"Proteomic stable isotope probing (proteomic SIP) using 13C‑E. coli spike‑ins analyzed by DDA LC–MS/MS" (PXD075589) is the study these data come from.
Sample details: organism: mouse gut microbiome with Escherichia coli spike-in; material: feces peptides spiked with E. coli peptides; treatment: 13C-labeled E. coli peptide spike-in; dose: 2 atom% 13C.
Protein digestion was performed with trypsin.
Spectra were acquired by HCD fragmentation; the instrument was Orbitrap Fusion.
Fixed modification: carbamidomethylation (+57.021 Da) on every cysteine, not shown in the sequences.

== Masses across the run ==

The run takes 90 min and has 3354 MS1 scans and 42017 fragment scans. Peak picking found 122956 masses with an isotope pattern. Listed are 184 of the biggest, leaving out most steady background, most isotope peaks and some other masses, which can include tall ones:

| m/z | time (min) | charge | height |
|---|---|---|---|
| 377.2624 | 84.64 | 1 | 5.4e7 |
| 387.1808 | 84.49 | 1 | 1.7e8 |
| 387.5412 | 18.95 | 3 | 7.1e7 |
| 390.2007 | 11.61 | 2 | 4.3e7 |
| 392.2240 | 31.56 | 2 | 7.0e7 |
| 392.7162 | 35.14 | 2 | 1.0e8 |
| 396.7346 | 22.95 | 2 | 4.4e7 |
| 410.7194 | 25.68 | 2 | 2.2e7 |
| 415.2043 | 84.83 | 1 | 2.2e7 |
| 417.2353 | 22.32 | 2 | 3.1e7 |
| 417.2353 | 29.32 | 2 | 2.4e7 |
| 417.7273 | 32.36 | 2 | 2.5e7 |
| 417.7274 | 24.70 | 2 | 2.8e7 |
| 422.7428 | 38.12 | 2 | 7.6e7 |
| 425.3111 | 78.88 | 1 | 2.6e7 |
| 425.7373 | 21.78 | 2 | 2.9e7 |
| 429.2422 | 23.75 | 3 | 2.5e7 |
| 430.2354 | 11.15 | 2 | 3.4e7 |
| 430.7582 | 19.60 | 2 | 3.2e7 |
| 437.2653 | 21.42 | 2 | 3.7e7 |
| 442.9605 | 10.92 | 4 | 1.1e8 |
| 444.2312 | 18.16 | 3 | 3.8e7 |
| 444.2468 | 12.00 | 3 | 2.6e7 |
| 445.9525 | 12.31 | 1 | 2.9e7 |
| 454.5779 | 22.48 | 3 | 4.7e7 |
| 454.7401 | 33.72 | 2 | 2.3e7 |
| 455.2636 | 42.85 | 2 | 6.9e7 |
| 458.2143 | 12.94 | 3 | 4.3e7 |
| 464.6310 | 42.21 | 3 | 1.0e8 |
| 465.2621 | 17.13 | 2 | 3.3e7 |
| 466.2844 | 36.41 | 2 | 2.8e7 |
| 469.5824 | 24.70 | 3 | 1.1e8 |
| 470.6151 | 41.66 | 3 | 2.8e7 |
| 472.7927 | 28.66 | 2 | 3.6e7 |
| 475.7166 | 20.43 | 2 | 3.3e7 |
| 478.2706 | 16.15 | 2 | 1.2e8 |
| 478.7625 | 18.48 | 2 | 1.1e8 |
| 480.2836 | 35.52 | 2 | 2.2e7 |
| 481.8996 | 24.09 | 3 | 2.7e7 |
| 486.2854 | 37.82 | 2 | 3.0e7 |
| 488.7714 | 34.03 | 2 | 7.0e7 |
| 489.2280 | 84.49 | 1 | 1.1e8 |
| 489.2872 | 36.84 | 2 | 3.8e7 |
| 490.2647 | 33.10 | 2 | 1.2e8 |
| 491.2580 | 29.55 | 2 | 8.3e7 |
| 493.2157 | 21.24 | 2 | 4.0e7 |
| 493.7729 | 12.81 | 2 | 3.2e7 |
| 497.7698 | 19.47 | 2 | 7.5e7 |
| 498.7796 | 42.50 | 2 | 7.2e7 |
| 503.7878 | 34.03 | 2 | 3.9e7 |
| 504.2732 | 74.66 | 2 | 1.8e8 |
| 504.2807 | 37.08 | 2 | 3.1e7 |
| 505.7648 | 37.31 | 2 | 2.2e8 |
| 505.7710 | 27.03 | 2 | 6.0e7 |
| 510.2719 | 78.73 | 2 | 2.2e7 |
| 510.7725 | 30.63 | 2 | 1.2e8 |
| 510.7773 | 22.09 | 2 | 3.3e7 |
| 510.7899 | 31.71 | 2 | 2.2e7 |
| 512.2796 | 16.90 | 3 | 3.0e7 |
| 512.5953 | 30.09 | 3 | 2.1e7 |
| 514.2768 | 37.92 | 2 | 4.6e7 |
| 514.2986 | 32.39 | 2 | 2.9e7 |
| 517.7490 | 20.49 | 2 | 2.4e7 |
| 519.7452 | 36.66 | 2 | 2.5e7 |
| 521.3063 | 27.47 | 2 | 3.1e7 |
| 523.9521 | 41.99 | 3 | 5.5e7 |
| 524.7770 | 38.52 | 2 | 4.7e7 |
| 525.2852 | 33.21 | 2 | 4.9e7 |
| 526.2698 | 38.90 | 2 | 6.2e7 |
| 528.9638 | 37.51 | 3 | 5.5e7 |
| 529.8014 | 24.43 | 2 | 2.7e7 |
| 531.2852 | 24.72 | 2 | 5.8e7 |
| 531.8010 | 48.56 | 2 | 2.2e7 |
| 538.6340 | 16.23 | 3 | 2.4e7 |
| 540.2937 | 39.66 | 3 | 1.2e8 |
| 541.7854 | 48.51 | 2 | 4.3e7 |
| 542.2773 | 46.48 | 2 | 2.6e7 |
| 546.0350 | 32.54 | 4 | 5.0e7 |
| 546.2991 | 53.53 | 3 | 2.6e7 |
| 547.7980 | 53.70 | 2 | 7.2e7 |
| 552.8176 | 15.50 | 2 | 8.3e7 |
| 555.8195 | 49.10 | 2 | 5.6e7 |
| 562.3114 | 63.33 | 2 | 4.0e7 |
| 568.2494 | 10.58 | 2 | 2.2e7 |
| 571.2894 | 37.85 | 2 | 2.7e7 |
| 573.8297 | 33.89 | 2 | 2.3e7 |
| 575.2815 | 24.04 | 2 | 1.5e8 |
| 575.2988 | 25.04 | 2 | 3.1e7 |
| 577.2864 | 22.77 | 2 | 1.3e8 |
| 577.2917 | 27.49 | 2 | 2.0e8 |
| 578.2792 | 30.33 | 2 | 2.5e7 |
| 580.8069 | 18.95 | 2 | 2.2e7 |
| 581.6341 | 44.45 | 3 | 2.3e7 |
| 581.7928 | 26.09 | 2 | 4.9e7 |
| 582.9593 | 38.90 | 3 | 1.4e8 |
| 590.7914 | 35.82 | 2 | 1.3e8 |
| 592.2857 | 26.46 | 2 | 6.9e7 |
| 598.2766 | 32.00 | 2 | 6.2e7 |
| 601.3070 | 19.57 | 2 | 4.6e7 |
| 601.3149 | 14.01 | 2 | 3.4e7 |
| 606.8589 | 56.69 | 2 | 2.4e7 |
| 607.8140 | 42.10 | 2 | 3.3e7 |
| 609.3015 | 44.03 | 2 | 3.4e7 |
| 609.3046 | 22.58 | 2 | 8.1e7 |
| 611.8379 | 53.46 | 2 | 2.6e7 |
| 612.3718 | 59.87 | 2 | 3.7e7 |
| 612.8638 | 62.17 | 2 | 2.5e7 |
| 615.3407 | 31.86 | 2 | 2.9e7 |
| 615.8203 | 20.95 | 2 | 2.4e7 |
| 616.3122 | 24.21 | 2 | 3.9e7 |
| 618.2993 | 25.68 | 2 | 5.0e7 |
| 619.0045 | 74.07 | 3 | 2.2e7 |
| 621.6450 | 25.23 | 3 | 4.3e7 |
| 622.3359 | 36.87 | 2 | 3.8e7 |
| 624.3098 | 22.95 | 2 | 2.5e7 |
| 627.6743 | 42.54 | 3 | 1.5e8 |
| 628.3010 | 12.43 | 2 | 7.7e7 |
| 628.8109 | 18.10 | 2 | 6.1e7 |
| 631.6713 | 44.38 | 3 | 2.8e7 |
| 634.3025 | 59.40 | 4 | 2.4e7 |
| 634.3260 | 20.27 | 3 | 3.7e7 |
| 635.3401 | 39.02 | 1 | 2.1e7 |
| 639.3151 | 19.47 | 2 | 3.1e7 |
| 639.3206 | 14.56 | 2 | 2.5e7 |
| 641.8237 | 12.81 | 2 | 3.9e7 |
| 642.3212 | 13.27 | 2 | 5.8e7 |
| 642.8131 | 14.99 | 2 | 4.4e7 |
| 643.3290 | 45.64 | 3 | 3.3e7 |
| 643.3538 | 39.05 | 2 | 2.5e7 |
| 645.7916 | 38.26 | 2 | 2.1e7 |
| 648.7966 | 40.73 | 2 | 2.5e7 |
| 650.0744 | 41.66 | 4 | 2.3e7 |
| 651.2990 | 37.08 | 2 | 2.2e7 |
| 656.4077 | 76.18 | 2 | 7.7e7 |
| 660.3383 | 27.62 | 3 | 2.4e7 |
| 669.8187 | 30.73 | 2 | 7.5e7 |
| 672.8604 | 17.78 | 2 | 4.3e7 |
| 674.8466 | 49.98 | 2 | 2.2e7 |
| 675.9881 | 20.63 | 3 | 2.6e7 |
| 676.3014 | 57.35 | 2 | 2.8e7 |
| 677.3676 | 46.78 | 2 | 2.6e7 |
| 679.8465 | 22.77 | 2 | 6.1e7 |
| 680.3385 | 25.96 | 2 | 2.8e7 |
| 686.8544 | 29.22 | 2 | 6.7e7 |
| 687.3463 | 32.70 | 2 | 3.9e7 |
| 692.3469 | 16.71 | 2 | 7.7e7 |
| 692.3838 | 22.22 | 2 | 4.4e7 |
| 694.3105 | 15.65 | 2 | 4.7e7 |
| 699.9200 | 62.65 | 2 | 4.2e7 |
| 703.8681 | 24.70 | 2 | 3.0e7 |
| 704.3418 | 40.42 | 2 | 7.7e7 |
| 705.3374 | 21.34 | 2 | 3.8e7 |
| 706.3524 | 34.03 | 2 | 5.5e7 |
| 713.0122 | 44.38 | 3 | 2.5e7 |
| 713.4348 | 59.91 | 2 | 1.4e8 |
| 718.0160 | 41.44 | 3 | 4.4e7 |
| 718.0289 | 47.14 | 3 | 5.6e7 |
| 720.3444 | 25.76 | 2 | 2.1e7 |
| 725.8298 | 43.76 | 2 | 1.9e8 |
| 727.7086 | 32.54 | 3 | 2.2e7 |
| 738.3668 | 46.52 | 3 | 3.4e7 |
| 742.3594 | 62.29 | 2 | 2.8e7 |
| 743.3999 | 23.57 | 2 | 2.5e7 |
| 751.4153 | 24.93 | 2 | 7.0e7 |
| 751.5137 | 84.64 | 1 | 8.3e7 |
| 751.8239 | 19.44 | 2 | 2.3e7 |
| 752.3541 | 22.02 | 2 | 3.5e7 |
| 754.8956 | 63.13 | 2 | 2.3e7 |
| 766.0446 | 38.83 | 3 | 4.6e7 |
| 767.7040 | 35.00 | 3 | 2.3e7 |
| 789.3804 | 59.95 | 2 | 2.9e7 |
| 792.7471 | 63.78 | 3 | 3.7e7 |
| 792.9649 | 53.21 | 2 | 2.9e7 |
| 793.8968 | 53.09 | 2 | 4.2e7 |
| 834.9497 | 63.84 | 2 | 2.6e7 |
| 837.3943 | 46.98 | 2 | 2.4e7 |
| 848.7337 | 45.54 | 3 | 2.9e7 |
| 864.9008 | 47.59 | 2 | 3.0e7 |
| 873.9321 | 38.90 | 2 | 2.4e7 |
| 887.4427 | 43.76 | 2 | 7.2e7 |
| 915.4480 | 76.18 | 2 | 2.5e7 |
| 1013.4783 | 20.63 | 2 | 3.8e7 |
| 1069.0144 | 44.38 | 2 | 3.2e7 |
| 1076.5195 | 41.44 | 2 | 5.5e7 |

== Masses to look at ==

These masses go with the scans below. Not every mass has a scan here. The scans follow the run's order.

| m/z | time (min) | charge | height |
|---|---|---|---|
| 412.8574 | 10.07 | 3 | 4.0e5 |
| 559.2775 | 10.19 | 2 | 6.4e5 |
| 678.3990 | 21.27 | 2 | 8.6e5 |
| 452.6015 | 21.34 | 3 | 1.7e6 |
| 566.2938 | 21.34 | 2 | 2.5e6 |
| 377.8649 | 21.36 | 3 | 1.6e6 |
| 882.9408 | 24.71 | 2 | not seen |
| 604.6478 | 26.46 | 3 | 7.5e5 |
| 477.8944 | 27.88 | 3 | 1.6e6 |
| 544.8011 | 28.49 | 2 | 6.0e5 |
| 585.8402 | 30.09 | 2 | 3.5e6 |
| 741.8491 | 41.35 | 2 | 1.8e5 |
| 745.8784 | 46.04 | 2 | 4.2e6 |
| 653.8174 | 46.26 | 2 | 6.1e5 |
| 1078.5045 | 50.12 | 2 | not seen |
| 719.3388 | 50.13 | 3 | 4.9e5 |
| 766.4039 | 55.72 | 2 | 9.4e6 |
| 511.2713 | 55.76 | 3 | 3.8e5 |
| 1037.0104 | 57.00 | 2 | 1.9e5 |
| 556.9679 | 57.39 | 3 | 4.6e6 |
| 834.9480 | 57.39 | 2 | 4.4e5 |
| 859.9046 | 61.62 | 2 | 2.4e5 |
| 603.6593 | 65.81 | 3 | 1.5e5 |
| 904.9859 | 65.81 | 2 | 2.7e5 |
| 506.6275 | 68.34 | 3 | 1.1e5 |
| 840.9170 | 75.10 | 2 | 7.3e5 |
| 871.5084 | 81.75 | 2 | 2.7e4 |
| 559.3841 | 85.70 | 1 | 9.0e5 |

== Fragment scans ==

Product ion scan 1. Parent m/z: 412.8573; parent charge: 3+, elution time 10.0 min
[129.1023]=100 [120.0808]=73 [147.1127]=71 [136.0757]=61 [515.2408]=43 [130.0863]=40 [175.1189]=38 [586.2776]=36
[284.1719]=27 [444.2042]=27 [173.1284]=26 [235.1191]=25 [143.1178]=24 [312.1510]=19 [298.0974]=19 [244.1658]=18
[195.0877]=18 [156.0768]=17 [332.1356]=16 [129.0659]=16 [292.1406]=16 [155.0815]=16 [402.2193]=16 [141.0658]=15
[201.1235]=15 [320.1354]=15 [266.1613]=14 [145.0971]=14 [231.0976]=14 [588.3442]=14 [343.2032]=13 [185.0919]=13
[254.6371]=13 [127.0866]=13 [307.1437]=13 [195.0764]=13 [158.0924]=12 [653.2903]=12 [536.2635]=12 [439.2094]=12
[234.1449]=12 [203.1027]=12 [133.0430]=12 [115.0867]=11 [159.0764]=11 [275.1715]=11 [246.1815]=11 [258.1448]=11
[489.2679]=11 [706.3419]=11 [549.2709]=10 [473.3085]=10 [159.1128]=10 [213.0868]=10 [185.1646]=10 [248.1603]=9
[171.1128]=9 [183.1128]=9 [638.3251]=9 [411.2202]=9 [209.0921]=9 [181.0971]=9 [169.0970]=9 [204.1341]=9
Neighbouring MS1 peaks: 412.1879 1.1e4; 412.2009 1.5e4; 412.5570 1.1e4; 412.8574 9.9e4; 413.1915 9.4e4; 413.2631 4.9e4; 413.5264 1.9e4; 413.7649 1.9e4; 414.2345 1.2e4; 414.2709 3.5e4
Annotated peaks:
147.1127 y1
284.1719 y2
444.2042 y3
515.2408 y4
586.2776 y5
213.0868 b2
129.1023 y1-H2O
130.0863 y1-NH3
266.1613 y2-H2O
195.0764 b2-H2O
332.1356 b3-H2O
185.0919 a2
292.1406 int. PHG
439.2094 int. HGPF
536.2635 int. PHGPF
120.0808 F immonium
133.0430 C(cam) immonium
Leading candidate: DPHGPFAACHK [very strong]

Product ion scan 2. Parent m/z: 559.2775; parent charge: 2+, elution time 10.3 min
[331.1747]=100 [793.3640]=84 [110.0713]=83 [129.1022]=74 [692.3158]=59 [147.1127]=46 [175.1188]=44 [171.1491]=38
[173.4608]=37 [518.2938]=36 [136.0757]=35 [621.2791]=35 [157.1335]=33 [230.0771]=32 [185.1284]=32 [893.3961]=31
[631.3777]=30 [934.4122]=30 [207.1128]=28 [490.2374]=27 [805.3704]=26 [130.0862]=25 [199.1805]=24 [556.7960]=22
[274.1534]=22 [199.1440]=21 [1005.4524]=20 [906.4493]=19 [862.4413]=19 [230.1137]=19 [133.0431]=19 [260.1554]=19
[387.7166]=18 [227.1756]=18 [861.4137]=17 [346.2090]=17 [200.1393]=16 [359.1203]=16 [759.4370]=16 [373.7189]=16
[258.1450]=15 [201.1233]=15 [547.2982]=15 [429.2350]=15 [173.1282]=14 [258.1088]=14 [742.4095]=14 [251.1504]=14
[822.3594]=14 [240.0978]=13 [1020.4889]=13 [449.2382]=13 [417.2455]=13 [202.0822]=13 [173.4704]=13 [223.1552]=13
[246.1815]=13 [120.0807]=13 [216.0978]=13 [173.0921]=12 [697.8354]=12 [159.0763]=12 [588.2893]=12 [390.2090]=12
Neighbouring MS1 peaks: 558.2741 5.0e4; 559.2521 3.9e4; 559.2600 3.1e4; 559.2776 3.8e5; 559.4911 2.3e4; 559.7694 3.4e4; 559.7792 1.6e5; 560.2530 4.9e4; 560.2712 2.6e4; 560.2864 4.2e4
Annotated peaks:
147.1127 y1
346.2090 y3
417.2455 y4
518.2938 y5
631.3777 y6
759.4370 y7
230.0771 b2
359.1203 b3
129.1022 y1-H2O
130.0862 y1-NH3
258.1450 y2-NH3
742.4095 y7-NH3
202.0822 a2
Leading candidate: NDEQITAAQK [very strong]

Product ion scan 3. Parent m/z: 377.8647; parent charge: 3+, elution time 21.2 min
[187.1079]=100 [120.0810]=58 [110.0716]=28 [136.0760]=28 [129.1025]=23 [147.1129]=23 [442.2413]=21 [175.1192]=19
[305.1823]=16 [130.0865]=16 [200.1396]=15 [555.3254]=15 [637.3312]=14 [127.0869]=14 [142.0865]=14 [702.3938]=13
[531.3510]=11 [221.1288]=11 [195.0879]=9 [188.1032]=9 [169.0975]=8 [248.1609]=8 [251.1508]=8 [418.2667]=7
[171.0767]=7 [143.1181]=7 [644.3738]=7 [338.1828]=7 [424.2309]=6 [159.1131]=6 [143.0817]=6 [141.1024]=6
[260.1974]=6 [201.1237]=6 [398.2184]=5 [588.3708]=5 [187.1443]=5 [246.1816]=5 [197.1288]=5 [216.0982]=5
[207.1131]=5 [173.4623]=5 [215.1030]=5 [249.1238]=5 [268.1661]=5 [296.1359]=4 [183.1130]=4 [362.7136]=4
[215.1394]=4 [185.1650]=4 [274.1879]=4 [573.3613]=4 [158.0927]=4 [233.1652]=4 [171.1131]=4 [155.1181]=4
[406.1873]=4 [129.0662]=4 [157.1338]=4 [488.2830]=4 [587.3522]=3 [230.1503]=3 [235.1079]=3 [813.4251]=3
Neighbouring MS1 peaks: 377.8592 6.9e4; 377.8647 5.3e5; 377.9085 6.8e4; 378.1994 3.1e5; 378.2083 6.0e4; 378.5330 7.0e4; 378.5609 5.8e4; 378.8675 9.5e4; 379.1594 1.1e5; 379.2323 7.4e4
Annotated peaks:
147.1129 y1
248.1609 y2
305.1823 y3
442.2413 y4
555.3254 y5
702.3938 y6
215.1030 b2
129.1025 y1-H2O
130.0865 y1-NH3
230.1503 y2-H2O
424.2309 y4-H2O
187.1079 a2
188.1032 int. NT-CO
195.0879 int. HG
216.0982 int. NT
221.1288 int. TF-CO
249.1238 int. TF
251.1508 int. IH
296.1359 int. HGT
398.2184 int. FIH
110.0716 H immonium
120.0810 F immonium
Leading candidate: DVNTFIHGTK [very strong]

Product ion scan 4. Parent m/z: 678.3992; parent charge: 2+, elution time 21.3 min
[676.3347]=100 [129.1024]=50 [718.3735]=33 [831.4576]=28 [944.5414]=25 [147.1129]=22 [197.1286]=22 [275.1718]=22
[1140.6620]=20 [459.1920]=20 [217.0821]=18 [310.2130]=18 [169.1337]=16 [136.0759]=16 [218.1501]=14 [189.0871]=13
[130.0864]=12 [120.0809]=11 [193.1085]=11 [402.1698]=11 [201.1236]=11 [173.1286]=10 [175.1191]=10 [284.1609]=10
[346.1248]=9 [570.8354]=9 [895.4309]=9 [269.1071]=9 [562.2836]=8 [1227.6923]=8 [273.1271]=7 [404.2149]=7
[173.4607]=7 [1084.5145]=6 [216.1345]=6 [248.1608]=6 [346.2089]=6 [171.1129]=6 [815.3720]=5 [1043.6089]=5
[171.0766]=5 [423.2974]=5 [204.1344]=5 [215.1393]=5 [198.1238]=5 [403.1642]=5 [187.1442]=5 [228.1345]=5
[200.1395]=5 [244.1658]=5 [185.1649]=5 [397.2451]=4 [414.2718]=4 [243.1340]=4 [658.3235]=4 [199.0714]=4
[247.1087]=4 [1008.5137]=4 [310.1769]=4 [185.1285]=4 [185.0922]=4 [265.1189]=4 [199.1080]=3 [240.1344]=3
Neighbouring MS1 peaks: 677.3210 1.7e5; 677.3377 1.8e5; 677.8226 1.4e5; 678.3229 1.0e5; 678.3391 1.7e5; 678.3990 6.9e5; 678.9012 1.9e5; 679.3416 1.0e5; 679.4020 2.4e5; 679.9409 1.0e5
Annotated peaks:
147.1129 y1
218.1501 y2
346.2089 y4
562.2836 y6
718.3735 y8
831.4576 y9
944.5414 y10
1043.6089 y11
1140.6620 y12
570.8354 y12++
1227.6923 y13
216.1345 b2
129.1024 y1-H2O
130.0864 y1-NH3
200.1395 y2-H2O
201.1236 y2-NH3
198.1238 b2-H2O
199.1080 b2-NH3
284.1609 int. SPV
310.2130 int. PVI
397.2451 int. SPVI
423.2974 int. PVIL
Leading candidate: KSPVILGVSEGAAK [very strong]

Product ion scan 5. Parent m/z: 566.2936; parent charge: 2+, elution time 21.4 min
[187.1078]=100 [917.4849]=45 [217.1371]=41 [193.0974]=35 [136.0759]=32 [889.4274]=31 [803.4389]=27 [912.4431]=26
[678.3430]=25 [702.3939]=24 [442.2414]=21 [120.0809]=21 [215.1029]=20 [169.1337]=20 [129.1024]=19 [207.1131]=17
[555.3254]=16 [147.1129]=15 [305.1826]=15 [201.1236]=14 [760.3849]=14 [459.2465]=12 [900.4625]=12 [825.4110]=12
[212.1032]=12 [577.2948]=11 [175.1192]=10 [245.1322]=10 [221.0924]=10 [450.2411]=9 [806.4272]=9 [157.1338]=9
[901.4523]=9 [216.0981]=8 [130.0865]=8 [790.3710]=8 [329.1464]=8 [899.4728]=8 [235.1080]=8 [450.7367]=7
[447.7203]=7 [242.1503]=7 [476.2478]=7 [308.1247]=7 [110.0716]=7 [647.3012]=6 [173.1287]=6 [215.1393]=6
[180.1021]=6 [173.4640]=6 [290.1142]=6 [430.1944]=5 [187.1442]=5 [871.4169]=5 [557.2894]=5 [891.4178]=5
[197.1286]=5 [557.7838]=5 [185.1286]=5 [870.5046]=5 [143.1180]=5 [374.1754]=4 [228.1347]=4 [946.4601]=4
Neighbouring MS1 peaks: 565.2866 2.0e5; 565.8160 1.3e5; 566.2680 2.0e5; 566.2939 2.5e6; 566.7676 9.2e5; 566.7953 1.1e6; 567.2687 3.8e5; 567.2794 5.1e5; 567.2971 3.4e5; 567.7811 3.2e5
Same neutral mass as scan 3, at another charge and at about the same time. Shared peaks include scan 3's b2, y1, y3, y4, y5 and y6.
Annotated peaks:
147.1129 y1
305.1826 y3
442.2414 y4
555.3254 y5
702.3939 y6
803.4389 y7
917.4849 y8
459.2465 y8++
215.1029 b2
329.1464 b3
430.1944 b4
129.1024 y1-H2O
130.0865 y1-NH3
899.4728 y8-H2O
900.4625 y8-NH3
450.2411 y8-H2O++
450.7367 y8-NH3++
187.1078 a2
557.2894 precursor-H2O++
557.7838 precursor-NH3++
216.0981 int. NT
110.0716 H immonium
120.0809 F immonium
Leading candidate: DVNTFIHGTK [very strong]
Probable second peptide in the scan: GYSFTTTAER (2+), giving y1 175.1192, b2 221.0924, b3 308.1247, y4 476.2478, y5 577.2948, y6 678.3430, y7 825.4110, y8 912.4431

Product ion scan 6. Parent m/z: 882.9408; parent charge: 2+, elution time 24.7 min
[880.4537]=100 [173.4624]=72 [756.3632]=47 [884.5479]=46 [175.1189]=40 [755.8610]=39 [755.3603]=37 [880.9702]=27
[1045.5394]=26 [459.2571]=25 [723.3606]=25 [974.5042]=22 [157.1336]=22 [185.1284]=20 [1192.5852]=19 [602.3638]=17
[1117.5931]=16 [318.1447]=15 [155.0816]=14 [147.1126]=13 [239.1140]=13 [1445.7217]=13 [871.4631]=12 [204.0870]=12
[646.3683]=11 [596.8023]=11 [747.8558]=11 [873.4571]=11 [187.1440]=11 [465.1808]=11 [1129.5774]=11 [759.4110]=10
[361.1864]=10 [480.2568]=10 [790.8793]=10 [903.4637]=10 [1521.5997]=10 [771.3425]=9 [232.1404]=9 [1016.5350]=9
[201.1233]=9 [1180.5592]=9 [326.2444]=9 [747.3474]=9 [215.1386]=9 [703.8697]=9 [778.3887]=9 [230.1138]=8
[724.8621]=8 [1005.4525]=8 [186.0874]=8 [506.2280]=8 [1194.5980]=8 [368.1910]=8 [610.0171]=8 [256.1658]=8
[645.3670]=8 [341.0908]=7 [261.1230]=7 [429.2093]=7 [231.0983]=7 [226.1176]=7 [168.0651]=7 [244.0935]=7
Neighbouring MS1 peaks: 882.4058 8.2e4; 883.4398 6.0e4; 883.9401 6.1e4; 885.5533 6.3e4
Annotated peaks:
175.1189 y1
645.3670 y5
759.4110 y6
873.4571 y7
974.5042 y8
1045.5394 y9
1192.5852 y10
755.3603 y13++
790.8793 y14++
185.1284 b2
256.1658 b3
1445.7217 y13-CH4SO
723.3606 y13-CH4SO++
157.1336 a2
226.1176 int. APG
318.1447 int. PGY
465.1808 int. PGYM[Oxidation]
755.8610 y13++ M+1
756.3632 y13++ M+2
Leading candidate: AIAPGYM[Oxidation]ATNNTQQLR [very strong]

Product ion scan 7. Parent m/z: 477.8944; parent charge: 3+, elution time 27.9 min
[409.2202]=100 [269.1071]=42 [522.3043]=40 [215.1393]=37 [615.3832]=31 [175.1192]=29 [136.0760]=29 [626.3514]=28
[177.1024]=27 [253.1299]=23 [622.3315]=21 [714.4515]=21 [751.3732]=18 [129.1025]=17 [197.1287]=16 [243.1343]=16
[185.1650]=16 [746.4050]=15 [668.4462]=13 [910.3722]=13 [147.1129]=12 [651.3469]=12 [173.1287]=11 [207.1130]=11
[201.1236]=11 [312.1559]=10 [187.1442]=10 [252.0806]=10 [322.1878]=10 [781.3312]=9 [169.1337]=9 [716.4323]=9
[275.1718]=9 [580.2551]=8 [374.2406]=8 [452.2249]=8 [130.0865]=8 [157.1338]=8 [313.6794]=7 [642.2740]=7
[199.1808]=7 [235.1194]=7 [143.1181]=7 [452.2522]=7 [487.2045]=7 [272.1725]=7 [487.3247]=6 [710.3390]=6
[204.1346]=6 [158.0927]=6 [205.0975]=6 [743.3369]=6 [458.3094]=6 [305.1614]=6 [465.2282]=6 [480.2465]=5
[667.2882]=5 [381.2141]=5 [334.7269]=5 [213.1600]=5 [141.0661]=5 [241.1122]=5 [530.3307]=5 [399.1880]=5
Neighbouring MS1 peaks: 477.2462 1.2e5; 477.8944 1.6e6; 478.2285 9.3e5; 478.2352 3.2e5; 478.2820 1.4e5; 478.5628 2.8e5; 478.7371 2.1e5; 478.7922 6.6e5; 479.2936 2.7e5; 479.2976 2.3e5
Annotated peaks:
175.1192 y1
322.1878 y2
409.2202 y3
522.3043 y4
651.3469 y5
269.1071 b2
465.2282 b4
580.2551 b5
667.2882 b6
781.3312 b7
910.3722 b8
158.0927 y1-NH3
305.1614 y2-NH3
241.1122 a2
312.1559 int. PVD
399.1880 int. PVDS
642.2740 int. PVDSNE
Leading candidate: MHPVDSNEISFR [very strong]

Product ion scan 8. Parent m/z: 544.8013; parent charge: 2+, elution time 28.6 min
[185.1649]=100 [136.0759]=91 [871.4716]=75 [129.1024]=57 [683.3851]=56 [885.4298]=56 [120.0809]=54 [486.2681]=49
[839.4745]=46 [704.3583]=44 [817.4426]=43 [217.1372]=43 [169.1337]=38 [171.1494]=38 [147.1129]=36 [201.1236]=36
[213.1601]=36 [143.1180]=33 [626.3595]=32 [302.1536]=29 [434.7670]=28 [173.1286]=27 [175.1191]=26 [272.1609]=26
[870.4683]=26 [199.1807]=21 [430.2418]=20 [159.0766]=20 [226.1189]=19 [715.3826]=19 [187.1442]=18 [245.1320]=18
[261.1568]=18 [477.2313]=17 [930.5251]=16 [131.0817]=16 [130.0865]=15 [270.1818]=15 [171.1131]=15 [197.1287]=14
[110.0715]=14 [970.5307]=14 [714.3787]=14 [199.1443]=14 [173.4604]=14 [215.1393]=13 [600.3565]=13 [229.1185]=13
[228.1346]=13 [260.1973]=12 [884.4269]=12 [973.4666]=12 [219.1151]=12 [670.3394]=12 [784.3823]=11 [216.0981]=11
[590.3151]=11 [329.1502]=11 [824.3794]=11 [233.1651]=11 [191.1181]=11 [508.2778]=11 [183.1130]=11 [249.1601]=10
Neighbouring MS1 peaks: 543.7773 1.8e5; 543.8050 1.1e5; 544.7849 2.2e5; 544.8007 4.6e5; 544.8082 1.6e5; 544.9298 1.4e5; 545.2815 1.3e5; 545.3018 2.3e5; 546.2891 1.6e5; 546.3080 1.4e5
Annotated peaks:
147.1129 y1
477.2313 y5
590.3151 y6
704.3583 y7
817.4426 y8
930.5251 y9
159.0766 b2
272.1609 b3
129.1024 y1-H2O
130.0865 y1-NH3
131.0817 a2
Leading candidate: SAIINITGGDK [strong]

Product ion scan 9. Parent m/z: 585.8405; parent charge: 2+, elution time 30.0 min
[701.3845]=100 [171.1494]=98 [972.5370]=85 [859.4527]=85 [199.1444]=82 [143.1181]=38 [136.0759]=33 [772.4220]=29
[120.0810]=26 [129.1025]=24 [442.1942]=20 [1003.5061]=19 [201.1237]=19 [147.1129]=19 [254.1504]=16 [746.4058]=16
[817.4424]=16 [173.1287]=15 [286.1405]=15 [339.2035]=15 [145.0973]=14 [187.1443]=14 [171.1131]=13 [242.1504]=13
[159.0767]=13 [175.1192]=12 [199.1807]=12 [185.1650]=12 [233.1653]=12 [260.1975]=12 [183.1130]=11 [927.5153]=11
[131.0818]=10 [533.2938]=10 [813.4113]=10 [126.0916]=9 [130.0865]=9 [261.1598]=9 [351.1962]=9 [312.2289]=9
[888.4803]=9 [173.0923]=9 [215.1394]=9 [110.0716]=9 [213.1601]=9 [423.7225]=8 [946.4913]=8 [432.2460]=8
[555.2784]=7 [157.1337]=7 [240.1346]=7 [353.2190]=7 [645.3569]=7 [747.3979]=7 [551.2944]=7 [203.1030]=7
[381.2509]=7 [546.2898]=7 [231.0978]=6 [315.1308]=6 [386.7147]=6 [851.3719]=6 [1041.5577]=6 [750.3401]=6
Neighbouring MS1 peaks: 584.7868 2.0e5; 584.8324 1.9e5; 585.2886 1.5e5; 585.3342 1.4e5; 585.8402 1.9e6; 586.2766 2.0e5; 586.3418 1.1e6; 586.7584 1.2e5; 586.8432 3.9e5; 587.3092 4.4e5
Annotated peaks:
147.1129 y1
260.1975 y2
432.2460 y4
533.2938 y5
701.3845 y7
351.1962 y7++
772.4220 y8
386.7147 y8++
859.4527 y9
972.5370 y10
199.1444 b2
312.2289 b3
129.1025 y1-H2O
130.0865 y1-NH3
381.2509 b4-H2O
171.1494 a2
131.0818 int. SA-CO
145.0973 int. AT-CO
159.0767 int. SA
173.0923 int. AT
173.1287 int. IS-CO
183.1130 int. IS-H2O
185.1650 int. VI-CO
201.1237 int. IS
213.1601 int. VI
240.1346 int. APA
286.1405 int. GDI
442.1942 int. PATGD
555.2784 int. PATGDI
Leading candidate: VVISAPATGDIK [very strong]

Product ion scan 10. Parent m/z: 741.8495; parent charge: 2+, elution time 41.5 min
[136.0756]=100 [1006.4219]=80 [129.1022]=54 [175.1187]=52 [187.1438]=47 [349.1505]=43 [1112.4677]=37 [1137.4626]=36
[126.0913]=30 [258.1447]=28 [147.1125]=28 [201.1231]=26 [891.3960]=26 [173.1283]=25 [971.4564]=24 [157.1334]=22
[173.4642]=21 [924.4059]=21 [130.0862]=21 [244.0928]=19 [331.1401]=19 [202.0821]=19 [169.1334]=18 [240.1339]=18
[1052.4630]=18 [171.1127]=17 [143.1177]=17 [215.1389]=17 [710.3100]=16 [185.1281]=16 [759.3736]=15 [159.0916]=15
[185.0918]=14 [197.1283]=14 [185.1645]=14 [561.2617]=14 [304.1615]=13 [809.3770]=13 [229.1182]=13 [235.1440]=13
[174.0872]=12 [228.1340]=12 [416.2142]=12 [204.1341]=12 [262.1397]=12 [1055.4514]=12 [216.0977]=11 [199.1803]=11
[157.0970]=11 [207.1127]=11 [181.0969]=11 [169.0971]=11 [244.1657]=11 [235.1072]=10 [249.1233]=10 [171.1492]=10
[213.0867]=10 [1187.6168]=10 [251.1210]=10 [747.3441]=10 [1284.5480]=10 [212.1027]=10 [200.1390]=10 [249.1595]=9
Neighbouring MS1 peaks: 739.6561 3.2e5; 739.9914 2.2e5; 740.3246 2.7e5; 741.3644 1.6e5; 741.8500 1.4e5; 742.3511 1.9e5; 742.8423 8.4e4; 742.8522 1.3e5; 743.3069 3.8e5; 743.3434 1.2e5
Annotated peaks:
175.1187 y1
304.1615 y2
710.3100 y5
809.3770 y6
924.4059 y7
1055.4514 y8
1112.4677 y9
171.1127 b2
258.1447 b3
240.1339 b3-H2O
143.1177 a2
136.0756 Y immonium
Leading candidate: IGSLGMDVYENER [very strong]

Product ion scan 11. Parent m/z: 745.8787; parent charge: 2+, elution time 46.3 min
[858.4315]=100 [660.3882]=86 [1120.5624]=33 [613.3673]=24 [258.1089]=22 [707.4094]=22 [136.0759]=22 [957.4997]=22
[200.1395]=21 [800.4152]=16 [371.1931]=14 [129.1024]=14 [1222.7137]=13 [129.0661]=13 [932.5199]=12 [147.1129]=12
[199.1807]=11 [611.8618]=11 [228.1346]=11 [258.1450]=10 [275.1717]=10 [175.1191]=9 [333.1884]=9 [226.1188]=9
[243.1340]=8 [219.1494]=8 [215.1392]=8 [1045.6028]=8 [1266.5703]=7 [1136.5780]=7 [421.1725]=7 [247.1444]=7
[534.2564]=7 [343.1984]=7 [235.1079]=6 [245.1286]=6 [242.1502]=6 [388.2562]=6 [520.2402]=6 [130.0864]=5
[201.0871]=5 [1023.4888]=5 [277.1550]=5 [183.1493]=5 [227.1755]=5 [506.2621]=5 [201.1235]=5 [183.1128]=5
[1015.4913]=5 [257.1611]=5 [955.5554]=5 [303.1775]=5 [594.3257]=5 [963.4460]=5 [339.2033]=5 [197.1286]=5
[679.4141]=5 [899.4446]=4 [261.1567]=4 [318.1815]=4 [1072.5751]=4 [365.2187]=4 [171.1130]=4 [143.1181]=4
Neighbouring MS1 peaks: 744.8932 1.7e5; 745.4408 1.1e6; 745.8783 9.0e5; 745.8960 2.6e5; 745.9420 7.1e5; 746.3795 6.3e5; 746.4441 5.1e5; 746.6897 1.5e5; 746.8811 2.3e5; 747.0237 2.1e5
Annotated peaks:
175.1191 y1
333.1884 y3
858.4315 y8
957.4997 y9
1120.5624 y10
129.0661 b2
258.1089 b3
371.1931 b4
534.2564 b5
343.1984 a4
506.2621 a5
136.0759 Y immonium
Leading candidate: GAEIYVPLAEDSAR [very strong]

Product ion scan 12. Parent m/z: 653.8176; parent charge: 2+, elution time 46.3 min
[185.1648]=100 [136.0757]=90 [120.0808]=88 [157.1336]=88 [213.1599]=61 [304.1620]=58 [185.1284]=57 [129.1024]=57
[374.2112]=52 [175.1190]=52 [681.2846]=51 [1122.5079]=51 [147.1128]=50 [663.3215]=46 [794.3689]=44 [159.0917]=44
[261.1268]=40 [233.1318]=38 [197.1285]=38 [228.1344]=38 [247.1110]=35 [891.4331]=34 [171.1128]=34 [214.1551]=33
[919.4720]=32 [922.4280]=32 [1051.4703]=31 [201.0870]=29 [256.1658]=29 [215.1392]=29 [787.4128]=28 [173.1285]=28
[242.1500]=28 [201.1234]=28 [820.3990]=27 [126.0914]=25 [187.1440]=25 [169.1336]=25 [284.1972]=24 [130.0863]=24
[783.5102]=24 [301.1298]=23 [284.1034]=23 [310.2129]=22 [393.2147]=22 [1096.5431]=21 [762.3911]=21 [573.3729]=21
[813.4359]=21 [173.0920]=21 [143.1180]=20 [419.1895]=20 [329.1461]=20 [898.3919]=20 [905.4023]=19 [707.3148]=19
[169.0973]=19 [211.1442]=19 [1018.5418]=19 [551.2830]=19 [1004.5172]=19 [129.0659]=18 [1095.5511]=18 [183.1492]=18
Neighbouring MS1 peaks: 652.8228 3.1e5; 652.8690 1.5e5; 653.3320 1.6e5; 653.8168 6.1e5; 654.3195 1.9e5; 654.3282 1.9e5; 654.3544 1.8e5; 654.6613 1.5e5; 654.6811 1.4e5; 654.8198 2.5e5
Annotated peaks:
175.1190 y1
304.1620 y2
419.1895 y3
681.2846 y5
794.3689 y6
922.4280 y7
1051.4703 y8
1122.5079 y9
185.1284 b2
256.1658 b3
905.4023 y7-NH3
157.1336 a2
329.1461 int. AEQ
120.0808 F immonium
Leading candidate: ALAEQLFDDER [very strong]

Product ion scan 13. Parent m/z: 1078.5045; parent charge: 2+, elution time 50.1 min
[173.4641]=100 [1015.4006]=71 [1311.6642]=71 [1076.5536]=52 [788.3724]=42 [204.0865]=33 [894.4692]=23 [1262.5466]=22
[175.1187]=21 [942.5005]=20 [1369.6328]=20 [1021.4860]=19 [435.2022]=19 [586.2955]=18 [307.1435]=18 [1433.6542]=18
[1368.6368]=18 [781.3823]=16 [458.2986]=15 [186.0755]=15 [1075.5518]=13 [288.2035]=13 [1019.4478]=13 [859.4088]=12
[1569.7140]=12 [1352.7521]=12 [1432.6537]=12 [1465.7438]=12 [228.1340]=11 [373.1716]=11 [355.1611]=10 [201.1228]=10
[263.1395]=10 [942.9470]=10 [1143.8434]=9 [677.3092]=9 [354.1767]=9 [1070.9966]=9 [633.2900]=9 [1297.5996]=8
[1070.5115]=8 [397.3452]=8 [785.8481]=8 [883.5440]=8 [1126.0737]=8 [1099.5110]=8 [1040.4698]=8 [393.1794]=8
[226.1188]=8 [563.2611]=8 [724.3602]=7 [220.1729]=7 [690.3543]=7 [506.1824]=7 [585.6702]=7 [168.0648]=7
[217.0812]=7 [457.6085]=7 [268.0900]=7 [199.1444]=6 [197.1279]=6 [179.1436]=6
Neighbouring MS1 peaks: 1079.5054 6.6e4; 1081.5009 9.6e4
Annotated peaks:
307.1435 y2
435.2022 y4
563.2611 y5
788.3724 y7
859.4088 y8
1019.4478 y9
1262.5466 y11
1432.6537 y13
1569.7140 y14
373.1716 b4
724.3602 b7
781.3823 b8
894.4692 b9
1297.5996 b12
1368.6368 b13
355.1611 b4-H2O
201.1228 a2
228.1340 int. GIG
354.1767 int. PQQ
1369.6328 b13 M+1
1433.6542 y13 M+1
Leading candidate: DISGLTHGIGWCAPQQGACK [very strong]

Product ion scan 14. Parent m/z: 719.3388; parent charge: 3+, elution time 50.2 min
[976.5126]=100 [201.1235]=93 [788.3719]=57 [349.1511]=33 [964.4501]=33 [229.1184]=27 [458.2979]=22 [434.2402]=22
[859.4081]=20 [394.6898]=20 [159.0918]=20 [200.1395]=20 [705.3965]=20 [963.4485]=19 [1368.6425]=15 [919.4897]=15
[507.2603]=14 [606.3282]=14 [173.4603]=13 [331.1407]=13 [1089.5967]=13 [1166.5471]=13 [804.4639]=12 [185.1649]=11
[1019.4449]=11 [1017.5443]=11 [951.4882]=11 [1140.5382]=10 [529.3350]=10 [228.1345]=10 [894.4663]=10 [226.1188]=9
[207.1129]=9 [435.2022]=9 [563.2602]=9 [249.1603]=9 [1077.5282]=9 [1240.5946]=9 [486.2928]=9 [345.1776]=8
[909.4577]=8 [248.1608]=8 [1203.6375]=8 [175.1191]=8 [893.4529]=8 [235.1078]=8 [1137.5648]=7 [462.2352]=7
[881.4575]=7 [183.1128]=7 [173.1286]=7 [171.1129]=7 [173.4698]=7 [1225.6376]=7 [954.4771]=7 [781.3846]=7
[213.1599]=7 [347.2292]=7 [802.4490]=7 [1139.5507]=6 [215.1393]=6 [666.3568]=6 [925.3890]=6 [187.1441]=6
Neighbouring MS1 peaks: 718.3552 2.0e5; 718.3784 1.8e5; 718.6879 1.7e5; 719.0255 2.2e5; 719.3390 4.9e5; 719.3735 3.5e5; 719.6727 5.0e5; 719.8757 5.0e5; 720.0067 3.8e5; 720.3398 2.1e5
The same neutral mass as scan 13, at another charge and at about the same time. The peaks in common include scan 13's b8, b9, b13, y4, y5, y7, y8 and y9.
Annotated peaks:
435.2022 y4
563.2602 y5
788.3719 y7
394.6898 y7++
859.4081 y8
1019.4449 y9
964.4501 y18++
229.1184 b2
781.3846 b8
894.4663 b9
951.4882 b10
1137.5648 b11
1368.6425 b13
201.1235 a2
228.1345 int. GIG
159.0918 W immonium
Leading candidate: DISGLTHGIGWCAPQQGACK [strong]

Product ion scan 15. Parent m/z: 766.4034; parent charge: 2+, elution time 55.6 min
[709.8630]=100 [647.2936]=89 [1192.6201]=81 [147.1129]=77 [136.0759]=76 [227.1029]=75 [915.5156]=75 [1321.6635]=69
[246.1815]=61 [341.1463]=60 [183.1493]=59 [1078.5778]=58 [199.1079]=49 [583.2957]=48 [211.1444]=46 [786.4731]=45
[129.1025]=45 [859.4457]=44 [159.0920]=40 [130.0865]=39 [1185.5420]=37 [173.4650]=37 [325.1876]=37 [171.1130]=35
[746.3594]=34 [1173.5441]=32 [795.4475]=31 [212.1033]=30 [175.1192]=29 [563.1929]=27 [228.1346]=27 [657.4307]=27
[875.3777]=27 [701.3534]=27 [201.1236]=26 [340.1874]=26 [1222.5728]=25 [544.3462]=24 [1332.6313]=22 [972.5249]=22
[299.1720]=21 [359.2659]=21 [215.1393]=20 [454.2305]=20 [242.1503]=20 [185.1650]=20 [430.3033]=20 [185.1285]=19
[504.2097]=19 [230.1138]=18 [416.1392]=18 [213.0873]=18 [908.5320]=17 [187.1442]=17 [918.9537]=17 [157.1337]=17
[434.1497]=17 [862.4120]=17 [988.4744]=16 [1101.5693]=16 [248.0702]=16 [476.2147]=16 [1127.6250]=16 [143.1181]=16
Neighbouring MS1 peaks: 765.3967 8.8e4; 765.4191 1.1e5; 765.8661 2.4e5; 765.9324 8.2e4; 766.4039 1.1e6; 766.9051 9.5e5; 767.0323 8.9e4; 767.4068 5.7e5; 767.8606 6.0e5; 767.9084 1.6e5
Annotated peaks:
147.1129 y1
246.1815 y2
359.2659 y3
430.3033 y4
544.3462 y5
657.4307 y6
786.4731 y7
915.5156 y8
1078.5778 y9
1192.6201 y10
1321.6635 y11
709.8630 y12++
211.1444 b2
340.1874 b3
454.2305 b4
875.3777 b7
1173.5441 b10
129.1025 y1-H2O
130.0865 y1-NH3
701.3534 y12-NH3++
183.1493 a2
157.1337 int. AL-CO
185.1285 int. AL
199.1079 int. PE-CO
227.1029 int. PE
228.1346 int. LN
299.1720 int. LNA
341.1463 int. PEN
504.2097 int. PENY
136.0759 Y immonium
Leading candidate: LPENYEELNALVK [very strong]

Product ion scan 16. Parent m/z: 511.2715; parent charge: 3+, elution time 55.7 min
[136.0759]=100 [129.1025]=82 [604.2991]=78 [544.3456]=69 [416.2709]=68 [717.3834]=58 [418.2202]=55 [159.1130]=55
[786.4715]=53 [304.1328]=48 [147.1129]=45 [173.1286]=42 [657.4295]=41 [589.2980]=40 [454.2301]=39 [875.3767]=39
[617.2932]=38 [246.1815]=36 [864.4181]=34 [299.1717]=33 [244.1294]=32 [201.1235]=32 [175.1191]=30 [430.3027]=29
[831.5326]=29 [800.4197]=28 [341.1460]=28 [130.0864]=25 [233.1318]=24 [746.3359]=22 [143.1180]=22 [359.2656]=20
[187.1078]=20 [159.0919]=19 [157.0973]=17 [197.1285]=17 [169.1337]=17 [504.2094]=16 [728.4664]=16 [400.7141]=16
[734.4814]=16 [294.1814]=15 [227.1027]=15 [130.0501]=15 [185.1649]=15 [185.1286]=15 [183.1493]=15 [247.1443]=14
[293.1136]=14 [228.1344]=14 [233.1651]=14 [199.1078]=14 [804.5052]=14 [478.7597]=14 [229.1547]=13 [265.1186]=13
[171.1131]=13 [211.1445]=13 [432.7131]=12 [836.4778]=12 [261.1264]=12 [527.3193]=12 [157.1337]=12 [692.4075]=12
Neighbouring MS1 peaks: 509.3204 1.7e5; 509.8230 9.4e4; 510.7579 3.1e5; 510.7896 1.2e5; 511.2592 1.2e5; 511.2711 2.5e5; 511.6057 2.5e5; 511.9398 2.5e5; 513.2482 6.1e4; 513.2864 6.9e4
Same neutral mass as scan 15, in a different charge state and at about the same time. Recurring here: scan 15's b7, y1, y2, y3, y4, y5, y6 and y7.
Annotated peaks:
147.1129 y1
246.1815 y2
359.2656 y3
430.3027 y4
544.3456 y5
657.4295 y6
786.4715 y7
211.1445 b2
454.2301 b4
617.2932 b5
746.3359 b6
875.3767 b7
129.1025 y1-H2O
130.0864 y1-NH3
229.1547 y2-NH3
527.3193 y5-NH3
183.1493 a2
589.2980 a5
299.1717 int. LNA
341.1460 int. PEN
504.2094 int. PENY
136.0759 Y immonium
Leading candidate: LPENYEELNALVK [very strong]
Probable second peptide in the scan: GVM[Oxidation]LWGWR (2+), giving b2 157.0973, y1 175.1191, b3 304.1328, y3 418.2202, y4 604.2991, y5 717.3834, y6 864.4181

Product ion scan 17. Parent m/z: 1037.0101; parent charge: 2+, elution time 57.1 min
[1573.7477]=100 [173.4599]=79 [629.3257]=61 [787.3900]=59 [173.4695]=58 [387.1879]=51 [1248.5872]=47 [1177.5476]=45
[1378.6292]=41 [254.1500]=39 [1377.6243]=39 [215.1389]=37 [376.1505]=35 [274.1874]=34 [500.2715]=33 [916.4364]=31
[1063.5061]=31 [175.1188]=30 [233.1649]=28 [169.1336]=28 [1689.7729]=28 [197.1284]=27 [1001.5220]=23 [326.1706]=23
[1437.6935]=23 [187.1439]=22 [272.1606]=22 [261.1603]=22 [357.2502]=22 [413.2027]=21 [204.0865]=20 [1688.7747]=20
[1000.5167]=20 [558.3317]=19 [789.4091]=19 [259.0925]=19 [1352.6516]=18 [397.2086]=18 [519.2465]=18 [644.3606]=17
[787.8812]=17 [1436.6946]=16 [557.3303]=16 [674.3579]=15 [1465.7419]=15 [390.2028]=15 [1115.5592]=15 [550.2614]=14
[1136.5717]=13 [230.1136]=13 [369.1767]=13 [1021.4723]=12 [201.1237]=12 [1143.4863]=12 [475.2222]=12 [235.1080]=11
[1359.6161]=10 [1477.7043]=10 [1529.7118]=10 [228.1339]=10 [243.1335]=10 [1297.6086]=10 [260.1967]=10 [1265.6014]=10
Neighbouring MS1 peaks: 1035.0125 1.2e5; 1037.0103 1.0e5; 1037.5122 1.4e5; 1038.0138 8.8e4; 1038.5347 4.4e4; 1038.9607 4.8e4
Annotated peaks:
175.1188 y1
274.1874 y2
629.3257 y5
787.3900 y7
916.4364 y8
1063.5061 y9
1177.5476 y10
1248.5872 y11
1377.6243 y12
1573.7477 y14
1688.7747 y15
215.1389 b2
272.1606 b3
500.2715 b5
1359.6161 y12-H2O
197.1284 b2-H2O
254.1500 b3-H2O
187.1439 a2
259.0925 int. EE
326.1706 int. LDP
387.1879 int. TGLD
397.2086 int. PVEA
1378.6292 y12 M+1
1689.7729 y15 M+1
Leading candidate: ITGLDPVEANFEGTPEEVR [very strong]

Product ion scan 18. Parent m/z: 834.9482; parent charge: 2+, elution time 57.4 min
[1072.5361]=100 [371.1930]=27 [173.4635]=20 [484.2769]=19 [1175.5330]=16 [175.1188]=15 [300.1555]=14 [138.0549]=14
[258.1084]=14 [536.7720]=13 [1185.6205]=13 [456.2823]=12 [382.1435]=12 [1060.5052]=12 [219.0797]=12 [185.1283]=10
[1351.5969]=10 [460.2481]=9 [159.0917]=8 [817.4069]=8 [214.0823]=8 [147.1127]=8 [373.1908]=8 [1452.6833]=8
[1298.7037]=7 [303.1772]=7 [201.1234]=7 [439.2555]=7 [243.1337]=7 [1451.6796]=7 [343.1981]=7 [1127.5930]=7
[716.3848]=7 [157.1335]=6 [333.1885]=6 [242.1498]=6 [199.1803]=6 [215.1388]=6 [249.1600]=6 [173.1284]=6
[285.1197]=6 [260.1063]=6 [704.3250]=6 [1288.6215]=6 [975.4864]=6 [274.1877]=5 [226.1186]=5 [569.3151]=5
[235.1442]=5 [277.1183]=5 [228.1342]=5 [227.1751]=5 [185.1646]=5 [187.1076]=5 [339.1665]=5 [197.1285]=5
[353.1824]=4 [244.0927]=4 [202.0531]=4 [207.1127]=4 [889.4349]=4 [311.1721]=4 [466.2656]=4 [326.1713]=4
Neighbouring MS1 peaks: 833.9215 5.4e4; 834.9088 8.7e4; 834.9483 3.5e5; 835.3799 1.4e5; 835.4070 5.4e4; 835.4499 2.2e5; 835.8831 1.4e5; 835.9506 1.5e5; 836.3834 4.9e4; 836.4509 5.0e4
Annotated peaks:
175.1188 y1
333.1885 y3
569.3151 y5
716.3848 y6
975.4864 y8
1072.5361 y9
536.7720 y9++
1185.6205 y10
1298.7037 y11
185.1283 b2
242.1498 b3
371.1930 b4
484.2769 b5
353.1824 b4-H2O
466.2656 b5-H2O
157.1335 a2
343.1981 a4
456.2823 a5
187.1076 int. VS
199.1803 int. LL-CO
215.1388 int. EL-CO
227.1751 int. LL
243.1337 int. EL
258.1084 int. AGE
260.1063 int. CV
300.1555 int. GEL
Leading candidate: IAGELLPCVFHVSAR [very strong]
Probable second peptide in the scan: AM[Oxidation]YIDGWIEDGEVR (2+), giving b2 219.0797, y2 274.1877, b3 382.1435, y4 460.2481, y6 704.3250, y7 817.4069, y9 1060.5052, y10 1175.5330, y11 1288.6215, y12 1451.6796

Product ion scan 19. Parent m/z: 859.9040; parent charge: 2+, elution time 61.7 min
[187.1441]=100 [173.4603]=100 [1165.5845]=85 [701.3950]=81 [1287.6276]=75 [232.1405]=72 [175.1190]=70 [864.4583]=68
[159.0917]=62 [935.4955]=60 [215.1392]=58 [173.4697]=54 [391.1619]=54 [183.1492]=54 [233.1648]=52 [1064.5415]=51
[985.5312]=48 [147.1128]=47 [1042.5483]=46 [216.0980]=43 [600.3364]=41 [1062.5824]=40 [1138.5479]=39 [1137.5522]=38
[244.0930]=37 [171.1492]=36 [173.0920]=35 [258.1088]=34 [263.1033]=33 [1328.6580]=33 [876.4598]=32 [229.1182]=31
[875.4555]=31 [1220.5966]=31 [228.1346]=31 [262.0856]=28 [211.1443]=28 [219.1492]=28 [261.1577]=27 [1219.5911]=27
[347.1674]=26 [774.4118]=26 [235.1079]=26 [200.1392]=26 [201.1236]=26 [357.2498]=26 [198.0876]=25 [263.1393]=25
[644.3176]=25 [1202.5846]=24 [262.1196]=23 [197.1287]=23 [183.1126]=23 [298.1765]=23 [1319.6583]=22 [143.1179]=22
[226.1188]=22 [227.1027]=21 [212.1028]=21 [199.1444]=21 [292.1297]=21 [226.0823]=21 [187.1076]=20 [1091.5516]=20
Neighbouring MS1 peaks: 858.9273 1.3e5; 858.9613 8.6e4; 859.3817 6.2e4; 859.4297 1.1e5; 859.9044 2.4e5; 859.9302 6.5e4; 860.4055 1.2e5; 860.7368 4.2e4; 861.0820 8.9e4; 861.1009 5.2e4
Annotated peaks:
175.1190 y1
232.1405 y2
347.1674 y3
701.3950 y7
864.4583 y8
935.4955 y9
1064.5415 y10
1165.5845 y11
1328.6580 y12
263.1033 b2
391.1619 b3
235.1079 a2
292.1297 int. AYG
Leading candidate: FDQYTEAYGALLDGR [very strong]

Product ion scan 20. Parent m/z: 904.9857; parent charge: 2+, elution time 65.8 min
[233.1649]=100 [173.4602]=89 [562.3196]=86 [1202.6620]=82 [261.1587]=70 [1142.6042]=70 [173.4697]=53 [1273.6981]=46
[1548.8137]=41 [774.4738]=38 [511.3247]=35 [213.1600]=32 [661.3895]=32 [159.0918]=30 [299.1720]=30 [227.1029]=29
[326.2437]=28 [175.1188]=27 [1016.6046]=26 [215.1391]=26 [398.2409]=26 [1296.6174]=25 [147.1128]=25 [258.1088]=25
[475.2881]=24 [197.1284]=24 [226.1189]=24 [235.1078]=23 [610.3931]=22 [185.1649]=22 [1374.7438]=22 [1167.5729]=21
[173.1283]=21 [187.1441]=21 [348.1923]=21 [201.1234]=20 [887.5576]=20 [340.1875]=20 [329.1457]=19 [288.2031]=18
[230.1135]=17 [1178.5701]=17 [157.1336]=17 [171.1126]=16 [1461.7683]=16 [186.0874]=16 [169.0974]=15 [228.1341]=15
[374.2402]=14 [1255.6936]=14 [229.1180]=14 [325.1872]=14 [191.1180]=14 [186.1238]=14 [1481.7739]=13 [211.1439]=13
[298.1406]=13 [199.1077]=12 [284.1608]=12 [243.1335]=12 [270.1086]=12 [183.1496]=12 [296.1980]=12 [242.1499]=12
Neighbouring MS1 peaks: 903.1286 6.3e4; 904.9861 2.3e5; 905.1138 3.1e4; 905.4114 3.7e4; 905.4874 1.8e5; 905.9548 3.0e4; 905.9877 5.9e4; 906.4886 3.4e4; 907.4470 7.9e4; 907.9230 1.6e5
Annotated peaks:
147.1128 y1
374.2402 y3
475.2881 y4
562.3196 y5
661.3895 y6
774.4738 y7
887.5576 y8
1016.6046 y9
1202.6620 y11
1273.6981 y12
1374.7438 y13
1461.7683 y14
261.1587 b2
348.1923 b3
1548.8137 b15
1255.6936 y12-H2O
233.1649 a2
230.1135 int. TAG
258.1088 int. AGE
326.2437 int. ILV
Leading candidate: IFSSTAGEEILVSTINK [very strong]

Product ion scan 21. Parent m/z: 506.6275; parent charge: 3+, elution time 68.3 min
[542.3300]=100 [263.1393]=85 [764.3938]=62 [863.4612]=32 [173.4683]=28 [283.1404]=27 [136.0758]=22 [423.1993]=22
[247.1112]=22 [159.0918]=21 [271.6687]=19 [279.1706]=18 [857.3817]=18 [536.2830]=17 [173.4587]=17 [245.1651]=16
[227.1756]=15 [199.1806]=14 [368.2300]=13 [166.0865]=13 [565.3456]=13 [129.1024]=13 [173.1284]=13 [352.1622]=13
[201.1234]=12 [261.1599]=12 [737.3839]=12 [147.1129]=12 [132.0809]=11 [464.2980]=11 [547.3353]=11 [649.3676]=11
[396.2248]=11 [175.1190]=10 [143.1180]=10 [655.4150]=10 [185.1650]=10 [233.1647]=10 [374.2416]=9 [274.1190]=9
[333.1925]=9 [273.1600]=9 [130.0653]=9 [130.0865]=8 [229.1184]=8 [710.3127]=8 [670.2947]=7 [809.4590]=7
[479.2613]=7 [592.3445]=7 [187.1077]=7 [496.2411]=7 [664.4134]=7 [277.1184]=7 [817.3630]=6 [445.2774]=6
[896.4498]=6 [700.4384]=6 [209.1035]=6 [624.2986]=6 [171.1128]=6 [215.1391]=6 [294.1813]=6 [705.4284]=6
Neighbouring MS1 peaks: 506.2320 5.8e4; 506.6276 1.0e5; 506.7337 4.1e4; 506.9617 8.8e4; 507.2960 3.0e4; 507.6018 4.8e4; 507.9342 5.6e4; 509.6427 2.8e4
Annotated peaks:
147.1129 y1
374.2416 y3
445.2774 y4
542.3300 y5
271.6687 y5++
655.4150 y6
352.1622 b3
423.1993 b4
536.2830 b5
649.3676 b6
764.3938 b7
863.4612 b8
129.1024 y1-H2O
130.0865 y1-NH3
187.1077 a2
283.1404 int. PAN
396.2248 int. LPAN
Leading candidate: DVHALLDVLPANIK [very strong]
Probable second peptide in the scan: RPPITVFDDFWK (3+), giving y2 333.1925, b4 464.2980, b5 565.3456, b6 664.4134, y5 710.3127, y6 857.3817

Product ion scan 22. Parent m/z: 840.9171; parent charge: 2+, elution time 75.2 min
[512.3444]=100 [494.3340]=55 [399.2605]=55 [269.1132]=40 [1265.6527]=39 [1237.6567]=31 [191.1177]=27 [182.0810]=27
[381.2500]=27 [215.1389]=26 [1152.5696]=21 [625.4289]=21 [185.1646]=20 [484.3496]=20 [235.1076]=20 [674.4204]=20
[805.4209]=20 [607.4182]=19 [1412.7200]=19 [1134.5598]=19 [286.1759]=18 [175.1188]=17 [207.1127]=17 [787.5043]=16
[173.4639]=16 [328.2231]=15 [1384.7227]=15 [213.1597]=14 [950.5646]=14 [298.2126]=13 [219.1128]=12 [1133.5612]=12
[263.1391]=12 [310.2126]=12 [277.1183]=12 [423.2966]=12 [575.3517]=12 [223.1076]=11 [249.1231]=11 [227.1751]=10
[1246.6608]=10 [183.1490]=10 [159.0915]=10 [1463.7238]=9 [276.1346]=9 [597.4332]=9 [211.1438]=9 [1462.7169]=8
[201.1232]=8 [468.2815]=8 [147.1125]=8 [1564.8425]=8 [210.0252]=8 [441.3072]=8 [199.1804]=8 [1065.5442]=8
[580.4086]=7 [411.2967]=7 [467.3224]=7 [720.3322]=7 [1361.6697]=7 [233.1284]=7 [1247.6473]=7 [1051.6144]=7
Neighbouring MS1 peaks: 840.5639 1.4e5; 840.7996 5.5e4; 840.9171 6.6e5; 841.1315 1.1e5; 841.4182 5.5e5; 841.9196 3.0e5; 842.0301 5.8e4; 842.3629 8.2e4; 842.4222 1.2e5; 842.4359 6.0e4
Annotated peaks:
182.0810 y1
269.1132 y2
1133.5612 y9
1361.6697 y11
1462.7169 y12
219.1128 b2
805.4209 b7
1065.5442 b9
1152.5696 b10
1265.6527 b11
1412.7200 b12
1134.5598 b10-H2O
1247.6473 b11-H2O
191.1177 a2
1237.6567 a11
1384.7227 a12
1463.7238 y12 M+1
Leading candidate: AFTDLTRPYSIFSY [very strong]

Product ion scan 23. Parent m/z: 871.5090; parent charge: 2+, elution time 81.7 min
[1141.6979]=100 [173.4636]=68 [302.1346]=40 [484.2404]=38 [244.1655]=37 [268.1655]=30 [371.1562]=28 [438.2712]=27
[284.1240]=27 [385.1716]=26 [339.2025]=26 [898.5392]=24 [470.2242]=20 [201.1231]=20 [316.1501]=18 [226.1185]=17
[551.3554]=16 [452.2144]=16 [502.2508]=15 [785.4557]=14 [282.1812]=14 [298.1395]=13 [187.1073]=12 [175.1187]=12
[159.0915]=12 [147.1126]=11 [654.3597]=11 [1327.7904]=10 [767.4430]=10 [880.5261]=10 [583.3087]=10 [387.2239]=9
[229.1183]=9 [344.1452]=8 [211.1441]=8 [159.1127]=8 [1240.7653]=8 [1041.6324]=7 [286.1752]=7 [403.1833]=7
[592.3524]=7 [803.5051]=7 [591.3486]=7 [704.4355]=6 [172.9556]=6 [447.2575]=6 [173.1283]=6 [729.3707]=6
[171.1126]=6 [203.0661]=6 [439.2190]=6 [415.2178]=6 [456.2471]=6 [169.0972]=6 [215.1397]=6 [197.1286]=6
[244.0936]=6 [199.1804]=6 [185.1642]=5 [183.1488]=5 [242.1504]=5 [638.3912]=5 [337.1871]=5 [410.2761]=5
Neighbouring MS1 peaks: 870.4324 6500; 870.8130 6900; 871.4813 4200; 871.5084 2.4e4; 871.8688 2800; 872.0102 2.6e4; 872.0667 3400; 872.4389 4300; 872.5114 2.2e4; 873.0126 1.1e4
Annotated peaks:
147.1126 y1
244.1655 y2
591.3486 y5
704.4355 y6
803.5051 y7
1141.6979 y10
1240.7653 y11
1327.7904 y12
187.1073 b2
302.1346 b3
415.2178 b4
502.2508 b5
169.0972 b2-H2O
284.1240 b3-H2O
484.2404 b5-H2O
583.3087 b6-H2O
159.1127 a2
387.2239 a4
298.1395 int. SDL-H2O
316.1501 int. SDL
339.2025 int. PQL
403.1833 int. SDLS
438.2712 int. VPQL
447.2575 int. VLSF
551.3554 int. PQLVL
638.3912 int. PQLVLS
Leading candidate: VSDLSVPQLVLSFIPK [very strong]

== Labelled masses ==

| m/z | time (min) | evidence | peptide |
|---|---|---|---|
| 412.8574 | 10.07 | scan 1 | DPHGPFAACHK |
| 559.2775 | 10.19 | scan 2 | NDEQITAAQK |
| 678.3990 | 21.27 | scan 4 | KSPVILGVSEGAAK |
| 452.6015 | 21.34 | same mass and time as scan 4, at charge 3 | KSPVILGVSEGAAK |
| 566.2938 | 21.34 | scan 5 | DVNTFIHGTK |
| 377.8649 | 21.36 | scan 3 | DVNTFIHGTK |
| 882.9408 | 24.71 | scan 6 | AIAPGYM[Oxidation]ATNNTQQLR |
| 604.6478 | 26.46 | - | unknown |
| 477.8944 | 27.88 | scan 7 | MHPVDSNEISFR |
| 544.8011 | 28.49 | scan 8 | SAIINITGGDK |
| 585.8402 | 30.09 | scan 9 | VVISAPATGDIK |
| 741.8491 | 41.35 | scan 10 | IGSLGMDVYENER |
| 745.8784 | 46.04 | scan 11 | GAEIYVPLAEDSAR |
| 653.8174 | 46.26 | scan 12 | ALAEQLFDDER |
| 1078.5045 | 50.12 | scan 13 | DISGLTHGIGWCAPQQGACK |
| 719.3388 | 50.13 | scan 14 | DISGLTHGIGWCAPQQGACK |
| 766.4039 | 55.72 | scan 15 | LPENYEELNALVK |
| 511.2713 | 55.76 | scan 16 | LPENYEELNALVK |
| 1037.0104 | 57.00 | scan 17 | ITGLDPVEANFEGTPEEVR |
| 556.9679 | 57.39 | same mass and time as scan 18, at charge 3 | IAGELLPCVFHVSAR |
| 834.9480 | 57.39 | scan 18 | IAGELLPCVFHVSAR |
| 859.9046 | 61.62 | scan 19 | FDQYTEAYGALLDGR |
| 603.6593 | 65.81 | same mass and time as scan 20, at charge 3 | IFSSTAGEEILVSTINK |
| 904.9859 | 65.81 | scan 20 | IFSSTAGEEILVSTINK |
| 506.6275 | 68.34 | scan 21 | DVHALLDVLPANIK |
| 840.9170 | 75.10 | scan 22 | AFTDLTRPYSIFSY |
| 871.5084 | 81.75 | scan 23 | VSDLSVPQLVLSFIPK |
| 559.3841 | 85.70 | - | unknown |